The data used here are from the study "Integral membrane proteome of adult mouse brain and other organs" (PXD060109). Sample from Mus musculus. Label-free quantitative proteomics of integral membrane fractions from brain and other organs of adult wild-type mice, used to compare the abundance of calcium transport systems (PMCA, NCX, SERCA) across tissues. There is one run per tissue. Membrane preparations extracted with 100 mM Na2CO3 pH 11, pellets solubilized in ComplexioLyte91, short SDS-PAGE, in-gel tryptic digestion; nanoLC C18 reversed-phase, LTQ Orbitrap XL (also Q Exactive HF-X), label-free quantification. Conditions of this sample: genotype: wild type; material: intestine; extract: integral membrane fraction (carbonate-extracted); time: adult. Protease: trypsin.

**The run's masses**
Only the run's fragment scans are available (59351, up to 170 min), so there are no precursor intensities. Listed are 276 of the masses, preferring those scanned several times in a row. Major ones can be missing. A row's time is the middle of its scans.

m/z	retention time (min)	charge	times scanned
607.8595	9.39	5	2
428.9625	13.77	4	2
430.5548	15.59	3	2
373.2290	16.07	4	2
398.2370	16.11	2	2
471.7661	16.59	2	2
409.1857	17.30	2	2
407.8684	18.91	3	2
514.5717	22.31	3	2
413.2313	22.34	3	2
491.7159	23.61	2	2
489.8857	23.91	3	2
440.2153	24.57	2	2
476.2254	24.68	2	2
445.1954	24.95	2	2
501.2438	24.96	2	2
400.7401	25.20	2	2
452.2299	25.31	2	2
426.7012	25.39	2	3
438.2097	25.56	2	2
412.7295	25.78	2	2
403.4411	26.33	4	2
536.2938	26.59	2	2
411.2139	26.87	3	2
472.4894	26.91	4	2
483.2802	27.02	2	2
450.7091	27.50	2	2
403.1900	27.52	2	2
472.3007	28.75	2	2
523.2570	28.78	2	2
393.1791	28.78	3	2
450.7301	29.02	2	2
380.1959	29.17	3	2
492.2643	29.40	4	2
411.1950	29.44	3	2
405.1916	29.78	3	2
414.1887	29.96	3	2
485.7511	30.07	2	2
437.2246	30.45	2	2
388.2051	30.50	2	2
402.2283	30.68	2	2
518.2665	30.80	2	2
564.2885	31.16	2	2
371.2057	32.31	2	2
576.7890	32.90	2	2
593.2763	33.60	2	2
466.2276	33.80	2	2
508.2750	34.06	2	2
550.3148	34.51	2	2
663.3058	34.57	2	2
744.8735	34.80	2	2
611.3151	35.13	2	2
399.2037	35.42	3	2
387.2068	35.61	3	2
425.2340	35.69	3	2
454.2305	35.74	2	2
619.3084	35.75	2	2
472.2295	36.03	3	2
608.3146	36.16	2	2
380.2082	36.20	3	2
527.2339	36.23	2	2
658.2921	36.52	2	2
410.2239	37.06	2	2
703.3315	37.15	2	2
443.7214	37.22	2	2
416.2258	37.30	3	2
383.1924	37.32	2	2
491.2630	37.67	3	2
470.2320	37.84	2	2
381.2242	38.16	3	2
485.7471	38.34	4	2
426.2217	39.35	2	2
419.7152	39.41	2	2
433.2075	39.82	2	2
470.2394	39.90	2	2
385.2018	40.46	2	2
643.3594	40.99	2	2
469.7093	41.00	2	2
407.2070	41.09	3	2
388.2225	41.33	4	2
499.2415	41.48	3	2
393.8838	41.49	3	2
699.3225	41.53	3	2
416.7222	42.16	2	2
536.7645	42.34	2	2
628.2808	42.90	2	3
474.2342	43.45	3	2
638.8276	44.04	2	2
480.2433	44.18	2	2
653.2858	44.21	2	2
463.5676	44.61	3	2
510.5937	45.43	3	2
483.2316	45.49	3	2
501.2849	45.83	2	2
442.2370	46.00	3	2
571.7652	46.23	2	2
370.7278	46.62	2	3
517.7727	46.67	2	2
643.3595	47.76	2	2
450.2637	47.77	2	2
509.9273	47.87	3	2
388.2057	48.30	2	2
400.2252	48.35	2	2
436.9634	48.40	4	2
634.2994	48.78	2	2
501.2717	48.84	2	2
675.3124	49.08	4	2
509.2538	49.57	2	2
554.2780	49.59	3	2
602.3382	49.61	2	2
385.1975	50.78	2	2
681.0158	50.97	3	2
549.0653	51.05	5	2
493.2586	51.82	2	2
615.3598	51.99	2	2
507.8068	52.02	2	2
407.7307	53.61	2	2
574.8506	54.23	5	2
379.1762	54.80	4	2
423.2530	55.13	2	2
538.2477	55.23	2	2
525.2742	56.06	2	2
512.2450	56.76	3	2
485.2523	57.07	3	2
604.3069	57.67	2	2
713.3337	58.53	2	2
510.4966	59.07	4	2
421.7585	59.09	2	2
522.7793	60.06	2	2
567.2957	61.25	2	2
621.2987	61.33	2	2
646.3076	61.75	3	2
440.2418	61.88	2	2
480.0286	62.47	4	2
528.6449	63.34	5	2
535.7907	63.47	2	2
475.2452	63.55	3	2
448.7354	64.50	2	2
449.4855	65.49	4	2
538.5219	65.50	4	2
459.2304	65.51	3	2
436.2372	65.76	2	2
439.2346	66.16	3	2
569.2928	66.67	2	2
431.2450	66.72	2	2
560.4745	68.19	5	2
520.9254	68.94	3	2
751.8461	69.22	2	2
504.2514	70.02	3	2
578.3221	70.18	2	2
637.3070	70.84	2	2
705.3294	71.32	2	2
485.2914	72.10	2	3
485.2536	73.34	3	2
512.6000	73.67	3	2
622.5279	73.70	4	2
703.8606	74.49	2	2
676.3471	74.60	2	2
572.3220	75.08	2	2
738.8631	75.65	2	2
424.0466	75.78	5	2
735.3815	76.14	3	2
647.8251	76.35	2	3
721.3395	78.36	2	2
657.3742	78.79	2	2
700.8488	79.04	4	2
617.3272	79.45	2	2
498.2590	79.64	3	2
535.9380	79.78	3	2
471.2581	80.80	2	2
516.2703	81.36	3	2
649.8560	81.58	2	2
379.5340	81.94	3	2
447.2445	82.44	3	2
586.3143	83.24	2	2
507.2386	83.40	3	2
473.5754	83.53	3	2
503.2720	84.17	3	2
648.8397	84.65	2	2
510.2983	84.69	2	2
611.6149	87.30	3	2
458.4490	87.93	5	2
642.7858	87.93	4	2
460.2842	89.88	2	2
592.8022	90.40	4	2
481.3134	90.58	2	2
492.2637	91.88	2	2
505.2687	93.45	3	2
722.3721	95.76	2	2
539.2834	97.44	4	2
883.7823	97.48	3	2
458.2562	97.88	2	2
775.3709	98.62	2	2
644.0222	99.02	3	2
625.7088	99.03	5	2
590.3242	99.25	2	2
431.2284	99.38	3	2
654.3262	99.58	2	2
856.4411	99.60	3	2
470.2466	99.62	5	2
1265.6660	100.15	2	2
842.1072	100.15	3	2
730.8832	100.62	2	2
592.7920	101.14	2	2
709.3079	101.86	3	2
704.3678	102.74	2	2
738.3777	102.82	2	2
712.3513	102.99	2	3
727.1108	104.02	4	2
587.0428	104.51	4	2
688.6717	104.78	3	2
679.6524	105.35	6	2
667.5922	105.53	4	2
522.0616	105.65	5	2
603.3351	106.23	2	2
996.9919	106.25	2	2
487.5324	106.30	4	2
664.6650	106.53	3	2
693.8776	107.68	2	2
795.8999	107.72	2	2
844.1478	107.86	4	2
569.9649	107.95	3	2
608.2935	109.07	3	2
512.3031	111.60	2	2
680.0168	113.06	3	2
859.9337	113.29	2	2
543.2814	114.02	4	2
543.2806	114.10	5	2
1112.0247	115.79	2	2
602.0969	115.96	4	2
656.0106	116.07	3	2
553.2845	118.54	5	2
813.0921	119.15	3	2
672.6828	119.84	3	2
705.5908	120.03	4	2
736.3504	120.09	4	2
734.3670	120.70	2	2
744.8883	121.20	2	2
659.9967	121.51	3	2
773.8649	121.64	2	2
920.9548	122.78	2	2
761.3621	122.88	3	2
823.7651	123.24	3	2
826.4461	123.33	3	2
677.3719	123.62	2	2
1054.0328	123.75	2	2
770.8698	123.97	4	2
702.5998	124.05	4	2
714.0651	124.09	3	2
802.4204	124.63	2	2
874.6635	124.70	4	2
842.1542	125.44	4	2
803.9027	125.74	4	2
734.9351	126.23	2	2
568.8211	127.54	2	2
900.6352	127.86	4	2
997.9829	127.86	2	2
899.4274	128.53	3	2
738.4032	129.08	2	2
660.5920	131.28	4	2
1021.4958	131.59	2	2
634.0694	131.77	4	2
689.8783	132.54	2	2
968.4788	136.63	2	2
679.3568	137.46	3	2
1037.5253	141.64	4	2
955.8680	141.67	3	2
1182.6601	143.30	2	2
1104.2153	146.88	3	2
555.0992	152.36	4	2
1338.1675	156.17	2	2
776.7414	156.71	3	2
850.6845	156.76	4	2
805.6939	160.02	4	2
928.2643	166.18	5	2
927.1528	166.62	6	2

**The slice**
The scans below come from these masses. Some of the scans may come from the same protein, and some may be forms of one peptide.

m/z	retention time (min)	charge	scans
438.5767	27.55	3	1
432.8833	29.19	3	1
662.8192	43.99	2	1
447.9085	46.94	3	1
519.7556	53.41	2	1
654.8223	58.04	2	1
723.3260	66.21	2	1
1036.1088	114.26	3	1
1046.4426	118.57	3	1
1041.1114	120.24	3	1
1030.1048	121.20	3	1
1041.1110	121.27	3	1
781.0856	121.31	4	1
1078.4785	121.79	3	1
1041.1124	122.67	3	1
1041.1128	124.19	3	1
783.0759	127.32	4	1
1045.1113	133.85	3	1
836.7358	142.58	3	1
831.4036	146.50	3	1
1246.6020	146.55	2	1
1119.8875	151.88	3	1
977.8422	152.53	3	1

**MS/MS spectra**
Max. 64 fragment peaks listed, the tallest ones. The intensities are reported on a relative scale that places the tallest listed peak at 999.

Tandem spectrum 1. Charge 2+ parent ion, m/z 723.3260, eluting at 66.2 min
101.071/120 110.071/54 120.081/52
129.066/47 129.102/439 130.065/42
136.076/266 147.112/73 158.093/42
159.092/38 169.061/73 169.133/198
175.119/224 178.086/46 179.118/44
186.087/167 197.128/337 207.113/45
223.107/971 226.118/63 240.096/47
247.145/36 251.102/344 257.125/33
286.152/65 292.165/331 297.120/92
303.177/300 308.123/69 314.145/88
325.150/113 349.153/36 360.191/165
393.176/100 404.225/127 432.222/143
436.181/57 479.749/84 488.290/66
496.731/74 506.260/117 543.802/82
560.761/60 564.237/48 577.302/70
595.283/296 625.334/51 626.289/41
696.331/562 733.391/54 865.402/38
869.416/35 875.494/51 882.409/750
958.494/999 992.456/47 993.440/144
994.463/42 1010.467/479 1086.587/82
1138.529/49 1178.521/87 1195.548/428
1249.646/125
What each peak is:
175.12 y1
303.18 y2
432.22 y3
595.28 y4
696.33 y5
882.41 y6
1010.47 y7
1138.53 y8
1195.55 y9
251.10 b2
308.12 b3
436.18 b4
564.24 b5
158.09 y1-NH3
286.15 y2-NH3
992.46 y7-H2O
993.44 y7-NH3
496.73 y7-H2O(2+)
560.76 y8-H2O(2+)
1178.52 y9-NH3
223.11 a2
186.09 GQ internal
257.13 QQ internal
314.15 GQQ internal
349.15 YGQ internal
101.07 Q immonium
136.08 Y immonium
159.09 W immonium
Call: SYGQQWTYEQR
Match confidence: near certain
Other candidates: none
Source protein: Sodium/potassium-transporting ATPase subunit alpha-1 (Atp1a1, Q8VDN2) (or a close relative)

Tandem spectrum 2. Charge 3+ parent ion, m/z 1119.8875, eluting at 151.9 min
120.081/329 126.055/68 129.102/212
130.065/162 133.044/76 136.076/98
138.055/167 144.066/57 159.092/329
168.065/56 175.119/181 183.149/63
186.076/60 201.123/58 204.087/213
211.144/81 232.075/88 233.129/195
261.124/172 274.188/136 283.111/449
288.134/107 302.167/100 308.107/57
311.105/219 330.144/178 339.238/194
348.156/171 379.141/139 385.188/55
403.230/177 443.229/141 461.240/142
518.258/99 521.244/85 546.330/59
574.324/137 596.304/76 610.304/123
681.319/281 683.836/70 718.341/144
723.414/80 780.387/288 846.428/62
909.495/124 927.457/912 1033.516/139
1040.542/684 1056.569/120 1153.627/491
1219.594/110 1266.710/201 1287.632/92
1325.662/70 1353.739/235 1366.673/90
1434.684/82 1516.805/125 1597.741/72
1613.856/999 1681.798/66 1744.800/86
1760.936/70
What each peak is:
175.12 y1
274.19 y2
403.23 y3
518.26 y4
681.32 y5
780.39 y6
927.46 y7
1040.54 y8
1153.63 y9
1266.71 y10
1353.74 y11
1516.81 y12
1613.86 y13
1760.94 y14
311.11 b2
521.24 b4
1033.52 b8
1219.59 b9
610.30 b9(2+)
1366.67 b10
683.84 b10(2+)
1597.74 b12
1744.80 b13
283.11 a2
183.15 PL-CO internal
201.12 SL internal
211.14 PL internal
232.08 C[Carbamidomethyl]A internal
233.13 YP-CO internal
261.12 YP internal
288.13 TW internal
308.11 FC[Carbamidomethyl] internal
330.14 PYS-H2O internal
339.24 PLK internal
348.16 PYS internal
379.14 FC[Carbamidomethyl]A internal
385.19 PTW internal
461.24 PYSL internal
574.32 PYSLL internal
723.41 PLKPTW internal
120.08 F immonium
133.04 C(cam) immonium
136.08 Y immonium
159.09 W immonium
Call: M[Oxidation]YPLKPTWWFC[Carbamidomethyl]AFPYSLLIFVYDEVR
Match confidence: near certain
Other candidates: none
Source protein: Sodium/potassium-transporting ATPase subunit alpha-1 (Atp1a1, Q8VDN2)

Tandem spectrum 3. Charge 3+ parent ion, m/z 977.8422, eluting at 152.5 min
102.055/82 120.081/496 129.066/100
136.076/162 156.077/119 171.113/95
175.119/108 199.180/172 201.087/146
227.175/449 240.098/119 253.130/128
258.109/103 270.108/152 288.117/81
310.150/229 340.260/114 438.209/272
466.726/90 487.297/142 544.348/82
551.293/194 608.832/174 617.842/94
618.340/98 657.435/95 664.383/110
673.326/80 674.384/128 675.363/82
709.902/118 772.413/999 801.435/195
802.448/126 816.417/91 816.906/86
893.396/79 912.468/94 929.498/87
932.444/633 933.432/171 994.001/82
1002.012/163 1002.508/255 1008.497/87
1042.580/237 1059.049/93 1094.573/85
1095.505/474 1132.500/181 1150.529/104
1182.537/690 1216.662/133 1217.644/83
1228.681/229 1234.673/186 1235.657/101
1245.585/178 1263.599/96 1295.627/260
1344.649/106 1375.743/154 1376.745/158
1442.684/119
What each peak is:
175.12 y1
487.30 y5
618.34 y6
675.36 y7
772.41 y8
932.44 y9
466.73 y9(2+)
1095.51 y10
1182.54 y11
1295.63 y12
1442.68 y13
227.18 b2
340.26 b3
544.35 b5
657.44 b6
1234.67 b11
1344.65 y25-NH3(2+)
1216.66 b11-H2O
199.18 a2
129.07 GA internal
171.11 GL internal
102.06 E immonium
120.08 F immonium
136.08 Y immonium
Call: ILIFGLFEETALAAFLSYC[Carbamidomethyl]PGMGAALR
Match confidence: near certain
Other candidates: none
Source protein: Sodium/potassium-transporting ATPase subunit alpha-1 (Atp1a1, Q8VDN2)

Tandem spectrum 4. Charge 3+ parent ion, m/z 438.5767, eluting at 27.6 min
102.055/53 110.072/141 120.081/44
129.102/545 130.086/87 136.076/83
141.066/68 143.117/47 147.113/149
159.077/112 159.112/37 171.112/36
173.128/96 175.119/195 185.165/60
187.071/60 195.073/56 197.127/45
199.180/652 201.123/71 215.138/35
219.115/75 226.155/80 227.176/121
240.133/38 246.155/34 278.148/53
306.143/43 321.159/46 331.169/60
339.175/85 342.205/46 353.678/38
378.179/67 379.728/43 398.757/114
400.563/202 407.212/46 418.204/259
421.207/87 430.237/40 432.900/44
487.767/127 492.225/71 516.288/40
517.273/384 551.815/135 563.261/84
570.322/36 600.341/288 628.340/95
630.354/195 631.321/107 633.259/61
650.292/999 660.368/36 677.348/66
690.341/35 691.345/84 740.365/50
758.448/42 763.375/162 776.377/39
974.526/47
What each peak is:
175.12 y1
418.20 y3
517.27 y4
630.35 y5
758.45 y6
379.73 y6(2+)
974.53 y8
487.77 y8(2+)
551.82 y9(2+)
600.34 y10(2+)
400.56 y10(3+)
432.90 precursor-NH3(3+)
570.32 PKTDK internal
102.06 E immonium
Call: NPKTDKLVNER
Match confidence: near certain
Other candidates: none
Source protein: Sodium/potassium-transporting ATPase subunit alpha-1 (Atp1a1, Q8VDN2)

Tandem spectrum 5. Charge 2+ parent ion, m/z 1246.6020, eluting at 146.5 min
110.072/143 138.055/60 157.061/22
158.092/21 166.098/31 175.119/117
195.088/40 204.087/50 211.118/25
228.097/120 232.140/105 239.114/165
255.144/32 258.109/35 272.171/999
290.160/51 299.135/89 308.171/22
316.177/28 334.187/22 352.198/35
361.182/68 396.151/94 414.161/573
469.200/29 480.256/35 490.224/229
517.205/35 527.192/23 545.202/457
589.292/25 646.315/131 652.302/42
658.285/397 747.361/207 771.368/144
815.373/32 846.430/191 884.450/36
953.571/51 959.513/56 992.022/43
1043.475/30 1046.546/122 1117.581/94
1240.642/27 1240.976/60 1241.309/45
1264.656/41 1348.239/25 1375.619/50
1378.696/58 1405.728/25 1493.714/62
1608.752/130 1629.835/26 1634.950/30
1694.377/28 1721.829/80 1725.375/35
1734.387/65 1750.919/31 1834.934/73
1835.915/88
What each peak is:
175.12 y1
232.14 y2
361.18 y3
490.22 y4
589.29 y5
646.32 y6
747.36 y7
846.43 y8
959.51 y9
1046.55 y10
1117.58 y11
1264.66 y12
1378.70 y13
1493.71 y14
1608.75 y15
1721.83 y16
157.06 b1
228.10 b2
299.14 b3
414.16 b4
545.20 b5
658.29 b6
771.37 b7
884.45 b8
1375.62 b12
158.09 y1-NH3
396.15 b4-H2O
527.19 b5-H2O
517.21 a5
258.11 AAD internal
Call: [Formyl]-QAADMILLDDNFASIVTGVEEGR
Match confidence: very likely
Other candidates: none
Source protein: Sodium/potassium-transporting ATPase subunit alpha-1 (Atp1a1, Q8VDN2) (or a close relative)

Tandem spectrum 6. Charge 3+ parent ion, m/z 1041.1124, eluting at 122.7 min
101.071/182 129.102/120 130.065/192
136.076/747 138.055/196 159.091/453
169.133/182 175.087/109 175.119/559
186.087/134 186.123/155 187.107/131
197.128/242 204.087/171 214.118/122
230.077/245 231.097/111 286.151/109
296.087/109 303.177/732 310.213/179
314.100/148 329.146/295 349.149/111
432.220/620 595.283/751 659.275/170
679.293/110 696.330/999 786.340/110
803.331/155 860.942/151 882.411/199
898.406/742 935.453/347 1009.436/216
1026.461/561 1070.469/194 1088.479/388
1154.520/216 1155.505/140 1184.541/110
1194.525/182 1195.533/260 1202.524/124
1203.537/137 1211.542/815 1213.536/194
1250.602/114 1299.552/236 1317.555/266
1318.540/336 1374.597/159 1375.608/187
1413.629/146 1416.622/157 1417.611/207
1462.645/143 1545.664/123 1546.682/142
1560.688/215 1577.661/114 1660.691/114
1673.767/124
Against scan 1, the neutral mass is about 1675.68 Da heavier. The peaks in common include that scan's y1, y2, y3, y4 and y5.
What each peak is:
175.12 y1
303.18 y2
432.22 y3
595.28 y4
696.33 y5
898.41 y6
1026.46 y7
1154.52 y8
1211.54 y9
1374.60 y10
231.10 b2
803.33 b6
1088.48 b8
1202.52 b9
1317.56 b10
659.28 b10(2+)
1416.62 b11
1545.66 b12
1660.69 b13
286.15 y2-NH3
1009.44 y7-NH3
1194.53 y9-NH3
1070.47 b8-H2O
1299.55 b10-H2O
186.09 GQ internal
186.12 VN-CO internal
214.12 VN internal
230.08 ND internal
329.15 VND internal
349.15 YGQ internal
101.07 Q immonium
136.08 Y immonium
159.09 W immonium
1195.53 y9-NH3+i
1203.54 b9+i
1375.61 y10+i
Call: ETWDDRWVNDVEDSYGQQW[Oxidation]TYEQR
Match confidence: likely
Other candidates: none
Source protein: Sodium/potassium-transporting ATPase subunit alpha-1 (Atp1a1, Q8VDN2), if the peptide is right

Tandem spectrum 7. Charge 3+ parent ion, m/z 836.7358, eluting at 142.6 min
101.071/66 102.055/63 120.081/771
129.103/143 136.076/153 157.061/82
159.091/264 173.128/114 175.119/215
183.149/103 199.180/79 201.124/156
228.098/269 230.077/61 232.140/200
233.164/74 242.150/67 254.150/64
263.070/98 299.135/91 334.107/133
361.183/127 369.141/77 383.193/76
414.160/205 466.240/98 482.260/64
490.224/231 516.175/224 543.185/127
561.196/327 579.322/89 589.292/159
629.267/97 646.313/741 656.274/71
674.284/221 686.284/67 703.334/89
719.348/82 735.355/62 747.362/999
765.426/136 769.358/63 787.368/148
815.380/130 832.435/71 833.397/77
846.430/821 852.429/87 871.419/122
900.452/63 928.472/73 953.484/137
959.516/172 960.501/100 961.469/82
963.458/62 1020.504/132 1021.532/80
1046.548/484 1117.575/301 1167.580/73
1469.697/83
Relative to scan 5, this peptide measures about 16.00 Da heavier. The peaks in common include scan 5's y4, y5, y6, y7, y8, y9, y10 and y11. Shifted by that mass: that scan's b5 to 561.20, b6 to 674.28, b7 to 787.37, b8 to 900.45.
What each peak is:
175.12 y1
232.14 y2
361.18 y3
490.22 y4
589.29 y5
646.31 y6
747.36 y7
846.43 y8
959.52 y9
1046.55 y10
1117.58 y11
157.06 b1
228.10 b2
299.14 b3
414.16 b4
561.20 b5
674.28 b6
787.37 b7
900.45 b8
543.19 b5-H2O
656.27 b6-H2O
769.36 b7-H2O
173.13 SI-CO internal
201.12 SI internal
230.08 DN internal
263.07 DM[Oxidation] internal
334.11 ADM[Oxidation] internal
101.07 Q immonium
102.06 E immonium
120.08 F immonium
Call: [Formyl]-QAADM[Oxidation]ILLDDNFASIVTGVEEGR
Match confidence: very likely
Other candidates: none
Source protein: Sodium/potassium-transporting ATPase subunit alpha-1 (Atp1a1, Q8VDN2) (or a close relative)

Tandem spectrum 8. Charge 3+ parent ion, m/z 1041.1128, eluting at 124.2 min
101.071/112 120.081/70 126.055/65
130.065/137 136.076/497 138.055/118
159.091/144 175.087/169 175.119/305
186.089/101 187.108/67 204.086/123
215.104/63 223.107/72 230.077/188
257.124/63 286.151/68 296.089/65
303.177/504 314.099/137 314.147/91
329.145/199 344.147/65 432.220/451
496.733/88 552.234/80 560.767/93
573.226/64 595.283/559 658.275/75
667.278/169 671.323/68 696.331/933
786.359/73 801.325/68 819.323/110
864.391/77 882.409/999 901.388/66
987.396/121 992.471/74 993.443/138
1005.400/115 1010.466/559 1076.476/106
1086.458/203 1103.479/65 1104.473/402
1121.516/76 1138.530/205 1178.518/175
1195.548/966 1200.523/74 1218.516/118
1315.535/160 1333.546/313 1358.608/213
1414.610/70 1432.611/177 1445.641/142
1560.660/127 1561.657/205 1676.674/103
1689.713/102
Against scan 1, the neutral mass is about 1675.68 Da heavier. Shared peaks include that scan's y2, y3, y4, y5, y6, y7, y8 and y9.
What each peak is:
175.12 y1
303.18 y2
432.22 y3
595.28 y4
696.33 y5
882.41 y6
1010.47 y7
1138.53 y8
1195.55 y9
1358.61 y10
1445.64 y11
1560.66 y12
1689.71 y13
819.32 b6
1005.40 b7
1104.47 b8
1218.52 b9
1333.55 b10
667.28 b10(2+)
1432.61 b11
1561.66 b12
1676.67 b13
286.15 y2-NH3
993.44 y7-NH3
496.73 y7-H2O(2+)
560.77 y8-H2O(2+)
1178.52 y9-NH3
987.40 b7-H2O
1086.46 b8-H2O
1315.54 b10-H2O
658.28 b10-H2O(2+)
1414.61 b11-H2O
1076.48 a8
186.09 GQ internal
187.11 DV-CO internal
215.10 DV internal
230.08 ND internal
257.12 QQ internal
314.15 GQQ internal
329.15 VND internal
344.15 DVE internal
101.07 Q immonium
136.08 Y immonium
159.09 W immonium
Call: ETW[Oxidation]DDRWVNDVEDSYGQQWTYEQR
Match confidence: likely
Other candidates: none
Source protein: Sodium/potassium-transporting ATPase subunit alpha-1 (Atp1a1, Q8VDN2), if the peptide is right

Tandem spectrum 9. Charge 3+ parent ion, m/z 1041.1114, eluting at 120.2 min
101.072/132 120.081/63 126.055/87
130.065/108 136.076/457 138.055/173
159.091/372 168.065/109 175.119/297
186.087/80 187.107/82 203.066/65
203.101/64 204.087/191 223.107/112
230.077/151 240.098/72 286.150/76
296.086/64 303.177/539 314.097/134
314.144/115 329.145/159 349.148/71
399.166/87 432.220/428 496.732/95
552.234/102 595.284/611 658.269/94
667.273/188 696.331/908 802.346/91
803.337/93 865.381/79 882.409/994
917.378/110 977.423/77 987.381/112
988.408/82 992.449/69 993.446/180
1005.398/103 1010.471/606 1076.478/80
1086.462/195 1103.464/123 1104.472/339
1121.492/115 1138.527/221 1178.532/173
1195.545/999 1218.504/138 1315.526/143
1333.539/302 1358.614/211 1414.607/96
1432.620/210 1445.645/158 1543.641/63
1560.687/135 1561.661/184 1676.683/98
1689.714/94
Against scan 1, the neutral mass is about 1675.67 Da heavier. Shared peaks include that scan's y2, y3, y4, y5, y6, y7, y8 and y9.
What each peak is:
175.12 y1
303.18 y2
432.22 y3
595.28 y4
696.33 y5
882.41 y6
1010.47 y7
1138.53 y8
1195.55 y9
1358.61 y10
1445.65 y11
1560.69 y12
1689.71 y13
803.34 b6
1005.40 b7
1104.47 b8
1218.50 b9
1333.54 b10
667.27 b10(2+)
1432.62 b11
1561.66 b12
1676.68 b13
286.15 y2-NH3
865.38 y6-NH3
992.45 y7-H2O
993.45 y7-NH3
496.73 y7-H2O(2+)
1121.49 y8-NH3
1178.53 y9-NH3
399.17 b3-H2O
1086.46 b8-H2O
1315.53 b10-H2O
658.27 b10-H2O(2+)
1414.61 b11-H2O
1543.64 b12-H2O
203.10 a2
1076.48 a8
186.09 GQ internal
203.07 DS internal
230.08 ND internal
314.14 GQQ internal
329.15 VND internal
349.15 YGQ internal
101.07 Q immonium
136.08 Y immonium
159.09 W immonium
Call: ETWDDRW[Oxidation]VNDVEDSYGQQWTYEQR
Match confidence: very likely
Other candidates: none
Source protein: Sodium/potassium-transporting ATPase subunit alpha-1 (Atp1a1, Q8VDN2)

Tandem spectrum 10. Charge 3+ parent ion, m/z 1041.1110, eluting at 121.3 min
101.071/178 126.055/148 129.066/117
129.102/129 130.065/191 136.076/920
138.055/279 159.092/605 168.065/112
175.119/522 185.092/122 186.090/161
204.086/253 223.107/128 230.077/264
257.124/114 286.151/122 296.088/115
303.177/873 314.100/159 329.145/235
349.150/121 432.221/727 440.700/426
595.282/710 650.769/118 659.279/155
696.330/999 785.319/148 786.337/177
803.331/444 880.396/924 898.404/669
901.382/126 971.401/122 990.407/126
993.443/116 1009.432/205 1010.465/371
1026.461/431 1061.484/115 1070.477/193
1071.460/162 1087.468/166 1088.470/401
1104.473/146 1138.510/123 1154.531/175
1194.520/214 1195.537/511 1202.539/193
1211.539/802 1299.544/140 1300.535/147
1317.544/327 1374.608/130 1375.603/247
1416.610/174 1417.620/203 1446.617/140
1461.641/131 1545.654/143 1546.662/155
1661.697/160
The same precursor as scan 9. A modification may sit on another residue here, which would move the fragments between the two sites. Recurring here: that scan's b6, y1, y2, y3, y4 and y5.
What each peak is:
175.12 y1
303.18 y2
432.22 y3
595.28 y4
696.33 y5
898.40 y6
1026.46 y7
1154.53 y8
1211.54 y9
1374.61 y10
1461.64 y11
803.33 b6
1088.47 b8
1202.54 b9
1317.54 b10
659.28 b10(2+)
1416.61 b11
1545.65 b12
286.15 y2-NH3
880.40 y6-H2O
440.70 y6-H2O(2+)
1009.43 y7-NH3
1194.52 y9-NH3
785.32 b6-H2O
971.40 b7-H2O
1070.48 b8-H2O
1071.46 b8-NH3
1299.54 b10-H2O
1300.54 b10-NH3
650.77 b10-NH3(2+)
230.08 ND internal
257.12 QQ internal
329.15 VND internal
349.15 YGQ internal
101.07 Q immonium
136.08 Y immonium
159.09 W immonium
1417.62 b11+i
1546.66 b12+i
Call: ETWDDRWVNDVEDSYGQQW[Oxidation]TYEQR
Match confidence: very likely
Other candidates: none
Source protein: Sodium/potassium-transporting ATPase subunit alpha-1 (Atp1a1, Q8VDN2)

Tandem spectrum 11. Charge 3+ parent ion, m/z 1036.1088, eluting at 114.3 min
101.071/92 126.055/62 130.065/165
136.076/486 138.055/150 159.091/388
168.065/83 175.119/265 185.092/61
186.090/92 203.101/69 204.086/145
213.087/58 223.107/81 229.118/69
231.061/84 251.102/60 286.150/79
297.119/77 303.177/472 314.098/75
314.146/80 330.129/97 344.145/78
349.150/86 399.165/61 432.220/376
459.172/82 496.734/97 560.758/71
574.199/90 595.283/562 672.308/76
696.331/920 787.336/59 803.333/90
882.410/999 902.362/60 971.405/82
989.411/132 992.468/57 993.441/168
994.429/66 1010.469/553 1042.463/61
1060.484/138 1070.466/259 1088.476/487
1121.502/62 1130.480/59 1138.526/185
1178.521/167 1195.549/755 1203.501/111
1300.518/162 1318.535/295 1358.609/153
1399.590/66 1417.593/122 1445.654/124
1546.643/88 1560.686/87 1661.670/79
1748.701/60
Relative to scan 10, the neutral mass is about 15.01 Da lighter. The peaks in common include scan 10's b6, b8, y1, y2, y3, y4 and y5.
What each peak is:
175.12 y1
303.18 y2
432.22 y3
595.28 y4
696.33 y5
882.41 y6
1010.47 y7
1138.53 y8
1195.55 y9
1358.61 y10
1445.65 y11
803.33 b6
989.41 b7
1088.48 b8
1203.50 b9
1318.54 b10
1417.59 b11
1546.64 b12
1661.67 b13
1748.70 b14
286.15 y2-NH3
993.44 y7-NH3
496.73 y7-H2O(2+)
1121.50 y8-NH3
560.76 y8-H2O(2+)
1178.52 y9-NH3
213.09 b2-H2O
399.17 b3-H2O
971.41 b7-H2O
1070.47 b8-H2O
1300.52 b10-H2O
1399.59 b11-H2O
203.10 a2
1060.48 a8
223.11 SY-CO internal
229.12 VE internal
231.06 DD internal
251.10 SY internal
314.15 GQQ internal
330.13 VN[Deamidated]D internal
344.15 DVE internal
349.15 YGQ internal
459.17 N[Deamidated]DVE internal
101.07 Q immonium
136.08 Y immonium
159.09 W immonium
Call: ETWDDRWVN[Deamidated]DVEDSYGQQWTYEQR
Match confidence: near certain
Other candidates: none
Source protein: Sodium/potassium-transporting ATPase subunit alpha-1 (Atp1a1, Q8VDN2)

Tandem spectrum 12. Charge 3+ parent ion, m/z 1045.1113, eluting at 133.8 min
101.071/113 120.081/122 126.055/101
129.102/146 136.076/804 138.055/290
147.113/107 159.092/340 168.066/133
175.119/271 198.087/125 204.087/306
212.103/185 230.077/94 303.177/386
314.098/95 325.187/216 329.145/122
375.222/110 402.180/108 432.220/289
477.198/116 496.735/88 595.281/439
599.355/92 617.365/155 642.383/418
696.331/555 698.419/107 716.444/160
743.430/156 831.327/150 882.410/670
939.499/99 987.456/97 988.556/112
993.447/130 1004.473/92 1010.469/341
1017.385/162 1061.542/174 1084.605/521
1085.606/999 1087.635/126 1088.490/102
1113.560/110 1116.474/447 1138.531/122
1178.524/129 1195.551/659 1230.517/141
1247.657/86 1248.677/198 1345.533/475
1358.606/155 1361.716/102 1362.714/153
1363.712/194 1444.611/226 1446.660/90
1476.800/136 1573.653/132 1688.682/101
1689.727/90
Compared with scan 9, the neutral mass is about 12.00 Da heavier. The peaks in common include that scan's y4, y5, y6, y7, y8, y9, y10 and y13. Shifted by that mass: scan 9's b8 to 1116.47, b9 to 1230.52, b10 to 1345.53, b11 to 1444.61, b12 to 1573.65.
What each peak is:
175.12 y1
303.18 y2
432.22 y3
595.28 y4
696.33 y5
882.41 y6
1010.47 y7
1138.53 y8
1195.55 y9
1358.61 y10
1689.73 y13
831.33 b6
1116.47 b8
1230.52 b9
1345.53 b10
1444.61 b11
1573.65 b12
1688.68 b13
993.45 y7-NH3
496.74 y7-H2O(2+)
1178.52 y9-NH3
230.08 ND internal
329.15 VND internal
101.07 Q immonium
136.08 Y immonium
159.09 W immonium
Call: ET[Formyl]WDDRWVNDVEDSYGQQWTYEQR
Match confidence: toss-up
Other candidates: [Formyl]-ETWDDRWVNDVEDSYGQQWTYEQR (long shot)
Source protein: Sodium/potassium-transporting ATPase subunit alpha-1 (Atp1a1, Q8VDN2), if the peptide is right

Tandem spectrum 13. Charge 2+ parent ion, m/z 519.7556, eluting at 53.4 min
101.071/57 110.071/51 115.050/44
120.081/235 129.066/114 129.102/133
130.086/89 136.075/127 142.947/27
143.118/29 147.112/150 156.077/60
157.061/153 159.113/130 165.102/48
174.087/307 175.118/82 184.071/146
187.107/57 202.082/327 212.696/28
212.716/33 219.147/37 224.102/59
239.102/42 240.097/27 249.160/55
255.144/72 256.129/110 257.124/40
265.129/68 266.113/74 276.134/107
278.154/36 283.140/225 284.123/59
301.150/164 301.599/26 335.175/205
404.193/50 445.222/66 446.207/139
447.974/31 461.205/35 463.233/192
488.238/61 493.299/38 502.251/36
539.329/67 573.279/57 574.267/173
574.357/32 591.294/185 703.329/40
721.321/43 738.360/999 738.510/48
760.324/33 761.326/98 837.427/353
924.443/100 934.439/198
What each peak is:
147.11 y1
278.15 y2
335.18 y3
463.23 y4
591.29 y5
738.36 y6
837.43 y7
202.08 b2
301.15 b3
129.10 y1-H2O
130.09 y1-NH3
445.22 y4-H2O
446.21 y4-NH3
574.27 y5-NH3
184.07 b2-H2O
283.14 b3-H2O
284.12 b3-NH3
174.09 a2
159.11 SV-CO internal
187.11 SV internal
257.12 QQ internal
276.13 FQ internal
404.19 FQQ internal
101.07 Q immonium
120.08 F immonium
Call: NSVFQQGMK
Match confidence: near certain
Other candidates: none
Source protein: Sodium/potassium-transporting ATPase subunit alpha-1 (Atp1a1, Q8VDN2) (or a close relative)

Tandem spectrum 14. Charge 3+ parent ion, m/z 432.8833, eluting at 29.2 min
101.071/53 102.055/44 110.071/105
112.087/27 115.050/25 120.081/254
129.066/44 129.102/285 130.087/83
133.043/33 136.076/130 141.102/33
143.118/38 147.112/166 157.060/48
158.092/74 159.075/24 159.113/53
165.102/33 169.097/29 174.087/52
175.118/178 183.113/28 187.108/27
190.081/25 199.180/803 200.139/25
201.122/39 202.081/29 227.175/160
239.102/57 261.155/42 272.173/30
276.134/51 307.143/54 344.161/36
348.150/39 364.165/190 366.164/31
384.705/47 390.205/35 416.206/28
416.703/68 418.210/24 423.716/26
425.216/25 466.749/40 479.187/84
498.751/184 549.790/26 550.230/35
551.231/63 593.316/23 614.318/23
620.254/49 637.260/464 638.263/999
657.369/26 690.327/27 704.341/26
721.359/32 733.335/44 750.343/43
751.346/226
Relative to scan 13, the neutral mass is about 258.13 Da heavier. The peaks in common include scan 13's b2 and y1. Moved by the same mass: scan 13's y3 to 593.32 (y5 here), y4 to 721.36 (y6 here).
What each peak is:
147.11 y1
261.16 y2
593.32 y5
721.36 y6
425.22 y7(2+)
498.75 y8(2+)
202.08 b2
704.34 b6
129.10 y1-H2O
130.09 y1-NH3
657.37 y6-CH4SO
416.70 y7-NH3(2+)
466.75 y8-CH4SO(2+)
174.09 a2
101.07 Q immonium
120.08 F immonium
Call: NSVFQQGM[Oxidation]KNK
Match confidence: near certain
Other candidates: none
Source protein: Sodium/potassium-transporting ATPase subunit alpha-1 (Atp1a1, Q8VDN2) (or a close relative)

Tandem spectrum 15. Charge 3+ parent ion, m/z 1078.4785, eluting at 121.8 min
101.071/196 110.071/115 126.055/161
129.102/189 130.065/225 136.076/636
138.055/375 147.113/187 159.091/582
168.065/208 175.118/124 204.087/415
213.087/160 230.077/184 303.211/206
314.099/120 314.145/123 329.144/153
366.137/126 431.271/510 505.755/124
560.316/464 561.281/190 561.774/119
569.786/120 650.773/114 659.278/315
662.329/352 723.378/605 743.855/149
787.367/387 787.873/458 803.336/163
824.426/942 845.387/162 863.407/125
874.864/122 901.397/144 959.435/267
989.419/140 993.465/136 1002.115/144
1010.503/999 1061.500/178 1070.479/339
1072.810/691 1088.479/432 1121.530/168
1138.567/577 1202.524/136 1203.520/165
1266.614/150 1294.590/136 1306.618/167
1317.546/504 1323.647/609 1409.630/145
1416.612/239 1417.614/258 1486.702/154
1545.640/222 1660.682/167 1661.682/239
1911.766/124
Relative to scan 10, the neutral mass is about 112.10 Da heavier. Shared peaks include that scan's b6, b8, b9, b10, b10(2+), b11 and b12. Shifted by that mass: that scan's y6 to 1010.50 (y7 here), y7 to 1138.57 (y8 here), y8 to 1266.61 (y9 here), y9 to 1323.65 (y10 here), y10 to 1486.70 (y11 here).
What each peak is:
147.11 y1
303.21 y2
431.27 y3
560.32 y4
723.38 y5
824.43 y6
1010.50 y7
505.76 y7(2+)
1138.57 y8
569.79 y8(2+)
1266.61 y9
1323.65 y10
662.33 y10(2+)
1486.70 y11
743.86 y11(2+)
787.37 y12(2+)
803.34 b6
989.42 b7
1088.48 b8
1202.52 b9
1317.55 b10
659.28 b10(2+)
1416.61 b11
1545.64 b12
1660.68 b13
129.10 y1-H2O
993.47 y7-NH3
1121.53 y8-NH3
1306.62 y10-NH3
213.09 b2-H2O
1070.48 b8-H2O
650.77 b10-NH3(2+)
1072.81 precursor-NH3(3+)
230.08 ND internal
314.15 GQQ internal
329.14 VND internal
101.07 Q immonium
136.08 Y immonium
159.09 W immonium
787.87 y12(2+)+i
1203.52 b9+i
1417.61 b11+i
1661.68 b13+i
Call: ETWDDRWVNDVEDSYGQQWTYEQRK
Match confidence: near certain
Other candidates: none
Source protein: Sodium/potassium-transporting ATPase subunit alpha-1 (Atp1a1, Q8VDN2)

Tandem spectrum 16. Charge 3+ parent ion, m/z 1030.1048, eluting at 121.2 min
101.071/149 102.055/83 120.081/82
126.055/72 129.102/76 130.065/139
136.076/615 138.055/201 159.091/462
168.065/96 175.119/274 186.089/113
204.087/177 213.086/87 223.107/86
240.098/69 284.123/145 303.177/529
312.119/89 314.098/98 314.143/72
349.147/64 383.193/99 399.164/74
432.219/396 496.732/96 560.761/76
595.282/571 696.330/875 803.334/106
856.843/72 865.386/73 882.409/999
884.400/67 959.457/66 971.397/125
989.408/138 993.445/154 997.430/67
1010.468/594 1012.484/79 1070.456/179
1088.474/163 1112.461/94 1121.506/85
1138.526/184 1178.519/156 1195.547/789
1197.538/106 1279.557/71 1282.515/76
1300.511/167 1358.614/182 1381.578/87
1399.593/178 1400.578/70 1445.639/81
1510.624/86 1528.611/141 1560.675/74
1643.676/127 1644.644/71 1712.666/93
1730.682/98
Relative to scan 11, the neutral mass is about 18.01 Da lighter. Recurring here: scan 11's y4, y5, y6, y7, y8, y9, y10 and y11. Shifted by that mass: that scan's b10 to 1300.51, b11 to 1399.59, b12 to 1528.61, b13 to 1643.68, b14 to 1730.68.
What each peak is:
175.12 y1
303.18 y2
432.22 y3
595.28 y4
696.33 y5
882.41 y6
1010.47 y7
1138.53 y8
1195.55 y9
1358.61 y10
1445.64 y11
1560.68 y12
803.33 b6
989.41 b7
1088.47 b8
1300.51 b10
1399.59 b11
1528.61 b12
1643.68 b13
1730.68 b14
865.39 y6-NH3
993.45 y7-NH3
496.73 y7-H2O(2+)
1121.51 y8-NH3
560.76 y8-H2O(2+)
1178.52 y9-NH3
213.09 b2-H2O
399.16 b3-H2O
971.40 b7-H2O
1070.46 b8-H2O
1282.52 b10-H2O
1381.58 b11-H2O
1510.62 b12-H2O
1712.67 b14-H2O
856.84 b14-H2O(2+)
102.06 a1
312.12 VN[Ammonia-loss]D internal
314.14 GQQ internal
349.15 YGQ internal
101.07 Q immonium
136.08 Y immonium
159.09 W immonium
Call: ETWDDRWVN[Ammonia-loss]DVEDSYGQQWTYEQR
Match confidence: likely
Other candidates: none
Source protein: Sodium/potassium-transporting ATPase subunit alpha-1 (Atp1a1, Q8VDN2), if the peptide is right

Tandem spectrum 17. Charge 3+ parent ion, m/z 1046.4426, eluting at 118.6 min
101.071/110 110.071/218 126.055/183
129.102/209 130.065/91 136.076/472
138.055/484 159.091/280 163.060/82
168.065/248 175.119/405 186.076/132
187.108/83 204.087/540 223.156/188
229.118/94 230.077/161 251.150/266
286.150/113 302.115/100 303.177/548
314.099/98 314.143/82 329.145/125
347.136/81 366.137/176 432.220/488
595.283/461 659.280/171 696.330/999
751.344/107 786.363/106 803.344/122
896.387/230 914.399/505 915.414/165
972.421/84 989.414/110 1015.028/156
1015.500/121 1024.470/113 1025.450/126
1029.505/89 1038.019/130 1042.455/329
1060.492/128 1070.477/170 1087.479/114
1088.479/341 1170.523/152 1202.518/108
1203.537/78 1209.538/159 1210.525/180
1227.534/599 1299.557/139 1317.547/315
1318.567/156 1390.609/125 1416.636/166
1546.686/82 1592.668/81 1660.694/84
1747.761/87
Compared with scan 9, the neutral mass is about 15.99 Da heavier. Shared peaks include scan 9's b6, y1, y2, y3, y4 and y5.
What each peak is:
175.12 y1
303.18 y2
432.22 y3
595.28 y4
696.33 y5
914.40 y6
1042.46 y7
1170.52 y8
1227.53 y9
1390.61 y10
1592.67 y12
803.34 b6
989.41 b7
1088.48 b8
1202.52 b9
1317.55 b10
659.28 b10(2+)
1416.64 b11
1660.69 b13
286.15 y2-NH3
896.39 y6-H2O
1025.45 y7-NH3
1209.54 y9-H2O
1210.53 y9-NH3
1070.48 b8-H2O
1299.56 b10-H2O
229.12 VE internal
230.08 ND internal
302.12 WD internal
314.14 GQQ internal
329.15 VND internal
347.14 QW[Dioxidation] internal
101.07 Q immonium
136.08 Y immonium
159.09 W immonium
Call: ETWDDRWVNDVEDSYGQQW[Dioxidation]TYEQR
Match confidence: very likely
Other candidates: none
Source protein: Sodium/potassium-transporting ATPase subunit alpha-1 (Atp1a1, Q8VDN2)

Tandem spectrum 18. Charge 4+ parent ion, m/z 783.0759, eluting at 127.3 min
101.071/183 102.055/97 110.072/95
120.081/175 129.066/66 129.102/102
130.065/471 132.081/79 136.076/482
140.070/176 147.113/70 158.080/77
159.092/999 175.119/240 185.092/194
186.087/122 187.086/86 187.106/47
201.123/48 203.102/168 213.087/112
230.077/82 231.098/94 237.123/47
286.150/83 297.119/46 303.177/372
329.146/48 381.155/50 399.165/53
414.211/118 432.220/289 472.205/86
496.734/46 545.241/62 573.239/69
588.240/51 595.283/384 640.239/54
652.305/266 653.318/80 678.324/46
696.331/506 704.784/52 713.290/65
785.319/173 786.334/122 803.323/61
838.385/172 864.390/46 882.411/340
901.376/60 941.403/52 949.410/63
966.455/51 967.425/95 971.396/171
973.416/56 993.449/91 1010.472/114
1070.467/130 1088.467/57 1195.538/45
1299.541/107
Against scan 9, the neutral mass is about 7.96 Da heavier. Recurring here: scan 9's y1, y2, y3, y4, y5, y6, y7 and y9.
What each peak is:
175.12 y1
303.18 y2
432.22 y3
595.28 y4
696.33 y5
882.41 y6
1010.47 y7
1195.54 y9
1299.54 y20(2+)
231.10 b2
785.32 b12(2+)
286.15 y2-NH3
414.21 y3-H2O
678.32 y5-H2O
993.45 y7-NH3
496.73 y7-H2O(2+)
213.09 b2-H2O
399.17 b3-H2O
971.40 b7-H2O
1070.47 b8-H2O
102.06 a1
203.10 a2
186.09 GQ internal
230.08 ND internal
329.15 VND internal
573.24 WDDR internal
101.07 Q immonium
136.08 Y immonium
159.09 W immonium
Call: ETWDDRWVNDVEDSYGQQWTYEQR + an aluminium ion in place of three protons (+23.958 Da) (site open)
Match confidence: very likely
Other candidates: none
Source protein: Sodium/potassium-transporting ATPase subunit alpha-1 (Atp1a1, Q8VDN2)

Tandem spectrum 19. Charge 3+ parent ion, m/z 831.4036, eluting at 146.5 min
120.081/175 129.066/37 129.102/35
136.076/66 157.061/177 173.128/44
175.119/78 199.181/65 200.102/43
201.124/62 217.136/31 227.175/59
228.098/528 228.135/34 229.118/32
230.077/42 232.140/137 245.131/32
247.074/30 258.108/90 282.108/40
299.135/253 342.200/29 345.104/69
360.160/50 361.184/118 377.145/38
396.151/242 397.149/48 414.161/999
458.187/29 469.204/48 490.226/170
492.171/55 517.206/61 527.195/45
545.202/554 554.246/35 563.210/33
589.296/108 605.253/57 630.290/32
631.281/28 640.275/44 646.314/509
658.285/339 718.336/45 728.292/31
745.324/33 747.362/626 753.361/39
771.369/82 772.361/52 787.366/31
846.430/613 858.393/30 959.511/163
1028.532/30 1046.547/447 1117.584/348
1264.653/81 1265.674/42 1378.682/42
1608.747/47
The same neutral mass as scan 5, in a different charge state and at about the same time. Shared peaks include that scan's y6, y7, y8, y9, y10, y11, y12 and y15.
What each peak is:
175.12 y1
232.14 y2
361.18 y3
490.23 y4
589.30 y5
646.31 y6
747.36 y7
846.43 y8
959.51 y9
1046.55 y10
1117.58 y11
1264.65 y12
1608.75 y15
157.06 b1
228.10 b2
299.14 b3
414.16 b4
545.20 b5
658.29 b6
771.37 b7
1028.53 y10-H2O
282.11 b3-NH3
396.15 b4-H2O
527.20 b5-H2O
640.28 b6-H2O
753.36 b7-H2O
129.07 a1
200.10 a2
517.21 a5
630.29 a6
173.13 SI-CO internal
199.18 IL-CO internal
201.12 SI internal
217.14 MI-CO internal
227.18 IL internal
229.12 LD internal
230.08 DN internal
245.13 MI internal
247.07 DM internal
258.11 AAD internal
342.20 LLD internal
345.10 DDN internal
360.16 DMI internal
377.15 DNF internal
458.19 LDDN internal
492.17 DDNF internal
120.08 F immonium
Call: [Formyl]-QAADMILLDDNFASIVTGVEEGR
Match confidence: very likely
Other candidates: none
Source protein: Sodium/potassium-transporting ATPase subunit alpha-1 (Atp1a1, Q8VDN2) (or a close relative)

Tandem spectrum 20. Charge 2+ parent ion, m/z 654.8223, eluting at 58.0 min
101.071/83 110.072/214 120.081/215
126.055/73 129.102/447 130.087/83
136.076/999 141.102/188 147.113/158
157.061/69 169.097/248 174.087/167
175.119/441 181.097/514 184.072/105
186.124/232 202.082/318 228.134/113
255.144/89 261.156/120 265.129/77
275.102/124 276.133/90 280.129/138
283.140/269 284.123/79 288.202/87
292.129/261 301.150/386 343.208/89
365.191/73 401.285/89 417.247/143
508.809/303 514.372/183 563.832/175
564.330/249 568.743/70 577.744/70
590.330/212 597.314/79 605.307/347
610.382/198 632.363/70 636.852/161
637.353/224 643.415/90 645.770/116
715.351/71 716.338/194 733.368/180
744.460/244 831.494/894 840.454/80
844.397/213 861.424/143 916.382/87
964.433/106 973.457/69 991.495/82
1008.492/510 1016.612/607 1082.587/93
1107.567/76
Against scan 14, the neutral mass is about 12.00 Da heavier. Recurring here: scan 14's b2, y1 and y2. Moved by the same mass: scan 14's y5 to 605.31, y6 to 733.37.
What each peak is:
147.11 y1
261.16 y2
417.25 y3
605.31 y5
733.37 y6
861.42 y7
1008.49 y8
1107.57 y9
202.08 b2
301.15 b3
129.10 y1-H2O
130.09 y1-NH3
716.34 y6-NH3
844.40 y7-NH3
184.07 b2-H2O
283.14 b3-H2O
284.12 b3-NH3
174.09 a2
101.07 Q immonium
120.08 F immonium
Call: NSVFQQGMK[Formyl]NK
Match confidence: very likely
Other candidates: none
Source protein: Sodium/potassium-transporting ATPase subunit alpha-1 (Atp1a1, Q8VDN2) (or a close relative)

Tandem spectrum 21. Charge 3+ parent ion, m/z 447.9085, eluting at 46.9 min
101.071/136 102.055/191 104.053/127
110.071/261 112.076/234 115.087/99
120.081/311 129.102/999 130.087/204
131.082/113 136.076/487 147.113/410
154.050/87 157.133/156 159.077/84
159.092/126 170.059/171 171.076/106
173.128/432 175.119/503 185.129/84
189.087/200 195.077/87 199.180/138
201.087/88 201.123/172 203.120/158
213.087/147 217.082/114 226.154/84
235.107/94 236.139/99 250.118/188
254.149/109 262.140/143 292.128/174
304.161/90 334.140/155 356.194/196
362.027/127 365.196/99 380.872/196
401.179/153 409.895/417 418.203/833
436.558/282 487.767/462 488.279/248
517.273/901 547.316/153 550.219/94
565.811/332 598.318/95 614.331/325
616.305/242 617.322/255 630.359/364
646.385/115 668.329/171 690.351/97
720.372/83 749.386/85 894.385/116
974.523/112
Relative to scan 4, the neutral mass is about 28.00 Da heavier. Recurring here: that scan's y1, y3, y4, y5, y8 and y8(2+). Moved by the same mass, divided by the ion's charge: that scan's y9(2+) to 565.81, y10(2+) to 614.33, y10(3+) to 409.90.
What each peak is:
175.12 y1
304.16 y2
418.20 y3
517.27 y4
630.36 y5
974.52 y8
487.77 y8(2+)
565.81 y9(2+)
614.33 y10(2+)
409.90 y10(3+)
401.18 y3-NH3
195.08 b2-NH3
598.32 PK[Formyl]TDK internal
102.06 E immonium
Call: NPK[Formyl]TDKLVNER
Match confidence: very likely
Other candidates: none
Source protein: Sodium/potassium-transporting ATPase subunit alpha-1 (Atp1a1, Q8VDN2)

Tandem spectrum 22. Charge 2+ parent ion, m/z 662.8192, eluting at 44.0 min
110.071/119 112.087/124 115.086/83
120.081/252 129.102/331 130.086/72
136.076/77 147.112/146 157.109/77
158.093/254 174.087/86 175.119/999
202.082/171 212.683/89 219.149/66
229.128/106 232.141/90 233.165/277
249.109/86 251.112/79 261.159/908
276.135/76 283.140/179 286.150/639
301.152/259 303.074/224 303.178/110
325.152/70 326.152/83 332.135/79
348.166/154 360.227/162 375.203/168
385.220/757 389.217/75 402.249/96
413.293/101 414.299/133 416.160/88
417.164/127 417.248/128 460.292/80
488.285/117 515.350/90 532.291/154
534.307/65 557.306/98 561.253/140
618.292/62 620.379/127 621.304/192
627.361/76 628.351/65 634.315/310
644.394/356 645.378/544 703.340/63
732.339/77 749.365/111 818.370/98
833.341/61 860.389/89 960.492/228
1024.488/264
Compared with scan 20, this peptide measures about 15.99 Da heavier. Recurring here: scan 20's b2, b3, y1, y2 and y3. Shifted by that mass: scan 20's y5 to 621.30, y6 to 749.37, y8 to 1024.49.
What each peak is:
147.11 y1
261.16 y2
417.25 y3
621.30 y5
749.37 y6
1024.49 y8
202.08 b2
301.15 b3
129.10 y1-H2O
130.09 y1-NH3
557.31 y5-CH4SO
732.34 y6-NH3
860.39 y7-NH3
960.49 y8-CH4SO
283.14 b3-H2O
174.09 a2
375.20 VFQ internal
120.08 F immonium
Call: NSVFQQGM[Oxidation]K[Formyl]NK
Match confidence: very likely
Other candidates: none
Source protein: Sodium/potassium-transporting ATPase subunit alpha-1 (Atp1a1, Q8VDN2) (or a close relative)

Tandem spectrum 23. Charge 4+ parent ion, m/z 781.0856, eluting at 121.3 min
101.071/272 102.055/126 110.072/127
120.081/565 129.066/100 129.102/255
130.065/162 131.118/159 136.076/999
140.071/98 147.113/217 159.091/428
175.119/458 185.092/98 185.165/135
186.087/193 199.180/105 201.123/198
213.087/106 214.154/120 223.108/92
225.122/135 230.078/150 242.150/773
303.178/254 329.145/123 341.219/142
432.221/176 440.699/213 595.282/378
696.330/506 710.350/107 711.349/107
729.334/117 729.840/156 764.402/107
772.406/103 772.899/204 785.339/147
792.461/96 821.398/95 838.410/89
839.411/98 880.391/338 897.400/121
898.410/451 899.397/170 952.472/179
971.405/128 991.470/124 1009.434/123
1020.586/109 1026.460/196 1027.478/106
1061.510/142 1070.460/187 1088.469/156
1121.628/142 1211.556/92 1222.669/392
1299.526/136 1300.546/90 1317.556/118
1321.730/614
What each peak is:
175.12 y1
303.18 y2
432.22 y3
595.28 y4
696.33 y5
898.41 y6
1026.46 y7
1211.56 y9
1088.47 b8
1317.56 b10
880.39 y6-H2O
440.70 y6-H2O(2+)
1009.43 y7-NH3
213.09 b2-H2O
971.41 b7-H2O
1070.46 b8-H2O
1299.53 b10-H2O
1300.55 b10-NH3
102.06 a1
186.09 GQ internal
230.08 ND internal
329.15 VND internal
101.07 Q immonium
136.08 Y immonium
159.09 W immonium
Call: ETWDDRWVNDVEDSYGQQW[Oxidation]TYEQR
Match confidence: toss-up
Other candidates: none
Source protein: Sodium/potassium-transporting ATPase subunit alpha-1 (Atp1a1, Q8VDN2), if the peptide is right

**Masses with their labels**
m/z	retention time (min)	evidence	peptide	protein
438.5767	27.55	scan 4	NPKTDKLVNER	Atp1a1
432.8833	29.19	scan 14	NSVFQQGM[Oxidation]KNK	Atp1a1 (or a close relative)
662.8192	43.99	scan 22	NSVFQQGM[Oxidation]K[Formyl]NK	Atp1a1 (or a close relative)
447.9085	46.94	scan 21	NPK[Formyl]TDKLVNER	Atp1a1
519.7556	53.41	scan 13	NSVFQQGMK	Atp1a1 (or a close relative)
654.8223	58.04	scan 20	NSVFQQGMK[Formyl]NK	Atp1a1 (or a close relative)
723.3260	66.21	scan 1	SYGQQWTYEQR	Atp1a1 (or a close relative)
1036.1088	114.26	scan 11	ETWDDRWVN[Deamidated]DVEDSYGQQWTYEQR	Atp1a1
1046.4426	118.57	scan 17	ETWDDRWVNDVEDSYGQQW[Dioxidation]TYEQR	Atp1a1
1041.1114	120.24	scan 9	ETWDDRW[Oxidation]VNDVEDSYGQQWTYEQR	Atp1a1
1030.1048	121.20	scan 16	ETWDDRWVN[Ammonia-loss]DVEDSYGQQWTYEQR (uncertain)	Atp1a1, if the peptide is right
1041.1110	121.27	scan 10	ETWDDRWVNDVEDSYGQQW[Oxidation]TYEQR	Atp1a1
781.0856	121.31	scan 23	ETWDDRWVNDVEDSYGQQW[Oxidation]TYEQR (only a guess)	Atp1a1, if the peptide is right
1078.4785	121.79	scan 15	ETWDDRWVNDVEDSYGQQWTYEQRK	Atp1a1
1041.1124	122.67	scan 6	ETWDDRWVNDVEDSYGQQW[Oxidation]TYEQR (uncertain)	Atp1a1, if the peptide is right
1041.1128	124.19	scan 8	ETW[Oxidation]DDRWVNDVEDSYGQQWTYEQR (uncertain)	Atp1a1, if the peptide is right
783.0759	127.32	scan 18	ETWDDRWVNDVEDSYGQQWTYEQR and an aluminium ion in place of three protons (+23.958 Da), position not fixed by the fragments	Atp1a1
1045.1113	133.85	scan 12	ET[Formyl]WDDRWVNDVEDSYGQQWTYEQR (uncertain)	Atp1a1, if the peptide is right
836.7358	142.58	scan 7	[Formyl]-QAADM[Oxidation]ILLDDNFASIVTGVEEGR	Atp1a1 (or a close relative)
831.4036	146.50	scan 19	[Formyl]-QAADMILLDDNFASIVTGVEEGR	Atp1a1 (or a close relative)
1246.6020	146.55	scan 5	[Formyl]-QAADMILLDDNFASIVTGVEEGR	Atp1a1 (or a close relative)
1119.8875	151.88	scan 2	M[Oxidation]YPLKPTWWFC[Carbamidomethyl]AFPYSLLIFVYDEVR	Atp1a1
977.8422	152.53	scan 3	ILIFGLFEETALAAFLSYC[Carbamidomethyl]PGMGAALR	Atp1a1

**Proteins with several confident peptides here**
- Scans 1, 2, 3, 4, 5, 7, 9, 10, 11, 13, 14, 15, 17, 18, 19, 20, 21 and 22: 9 peptides of Sodium/potassium-transporting ATPase subunit alpha-1 (Atp1a1, Q8VDN2). These scans cover residues 744-766, 838-848, 888-912 and 942-1005 of its 1023 residues. 4 of the peptides could also come from a close relative. Scans 6, 8, 12, 16 and 23 may belong here too.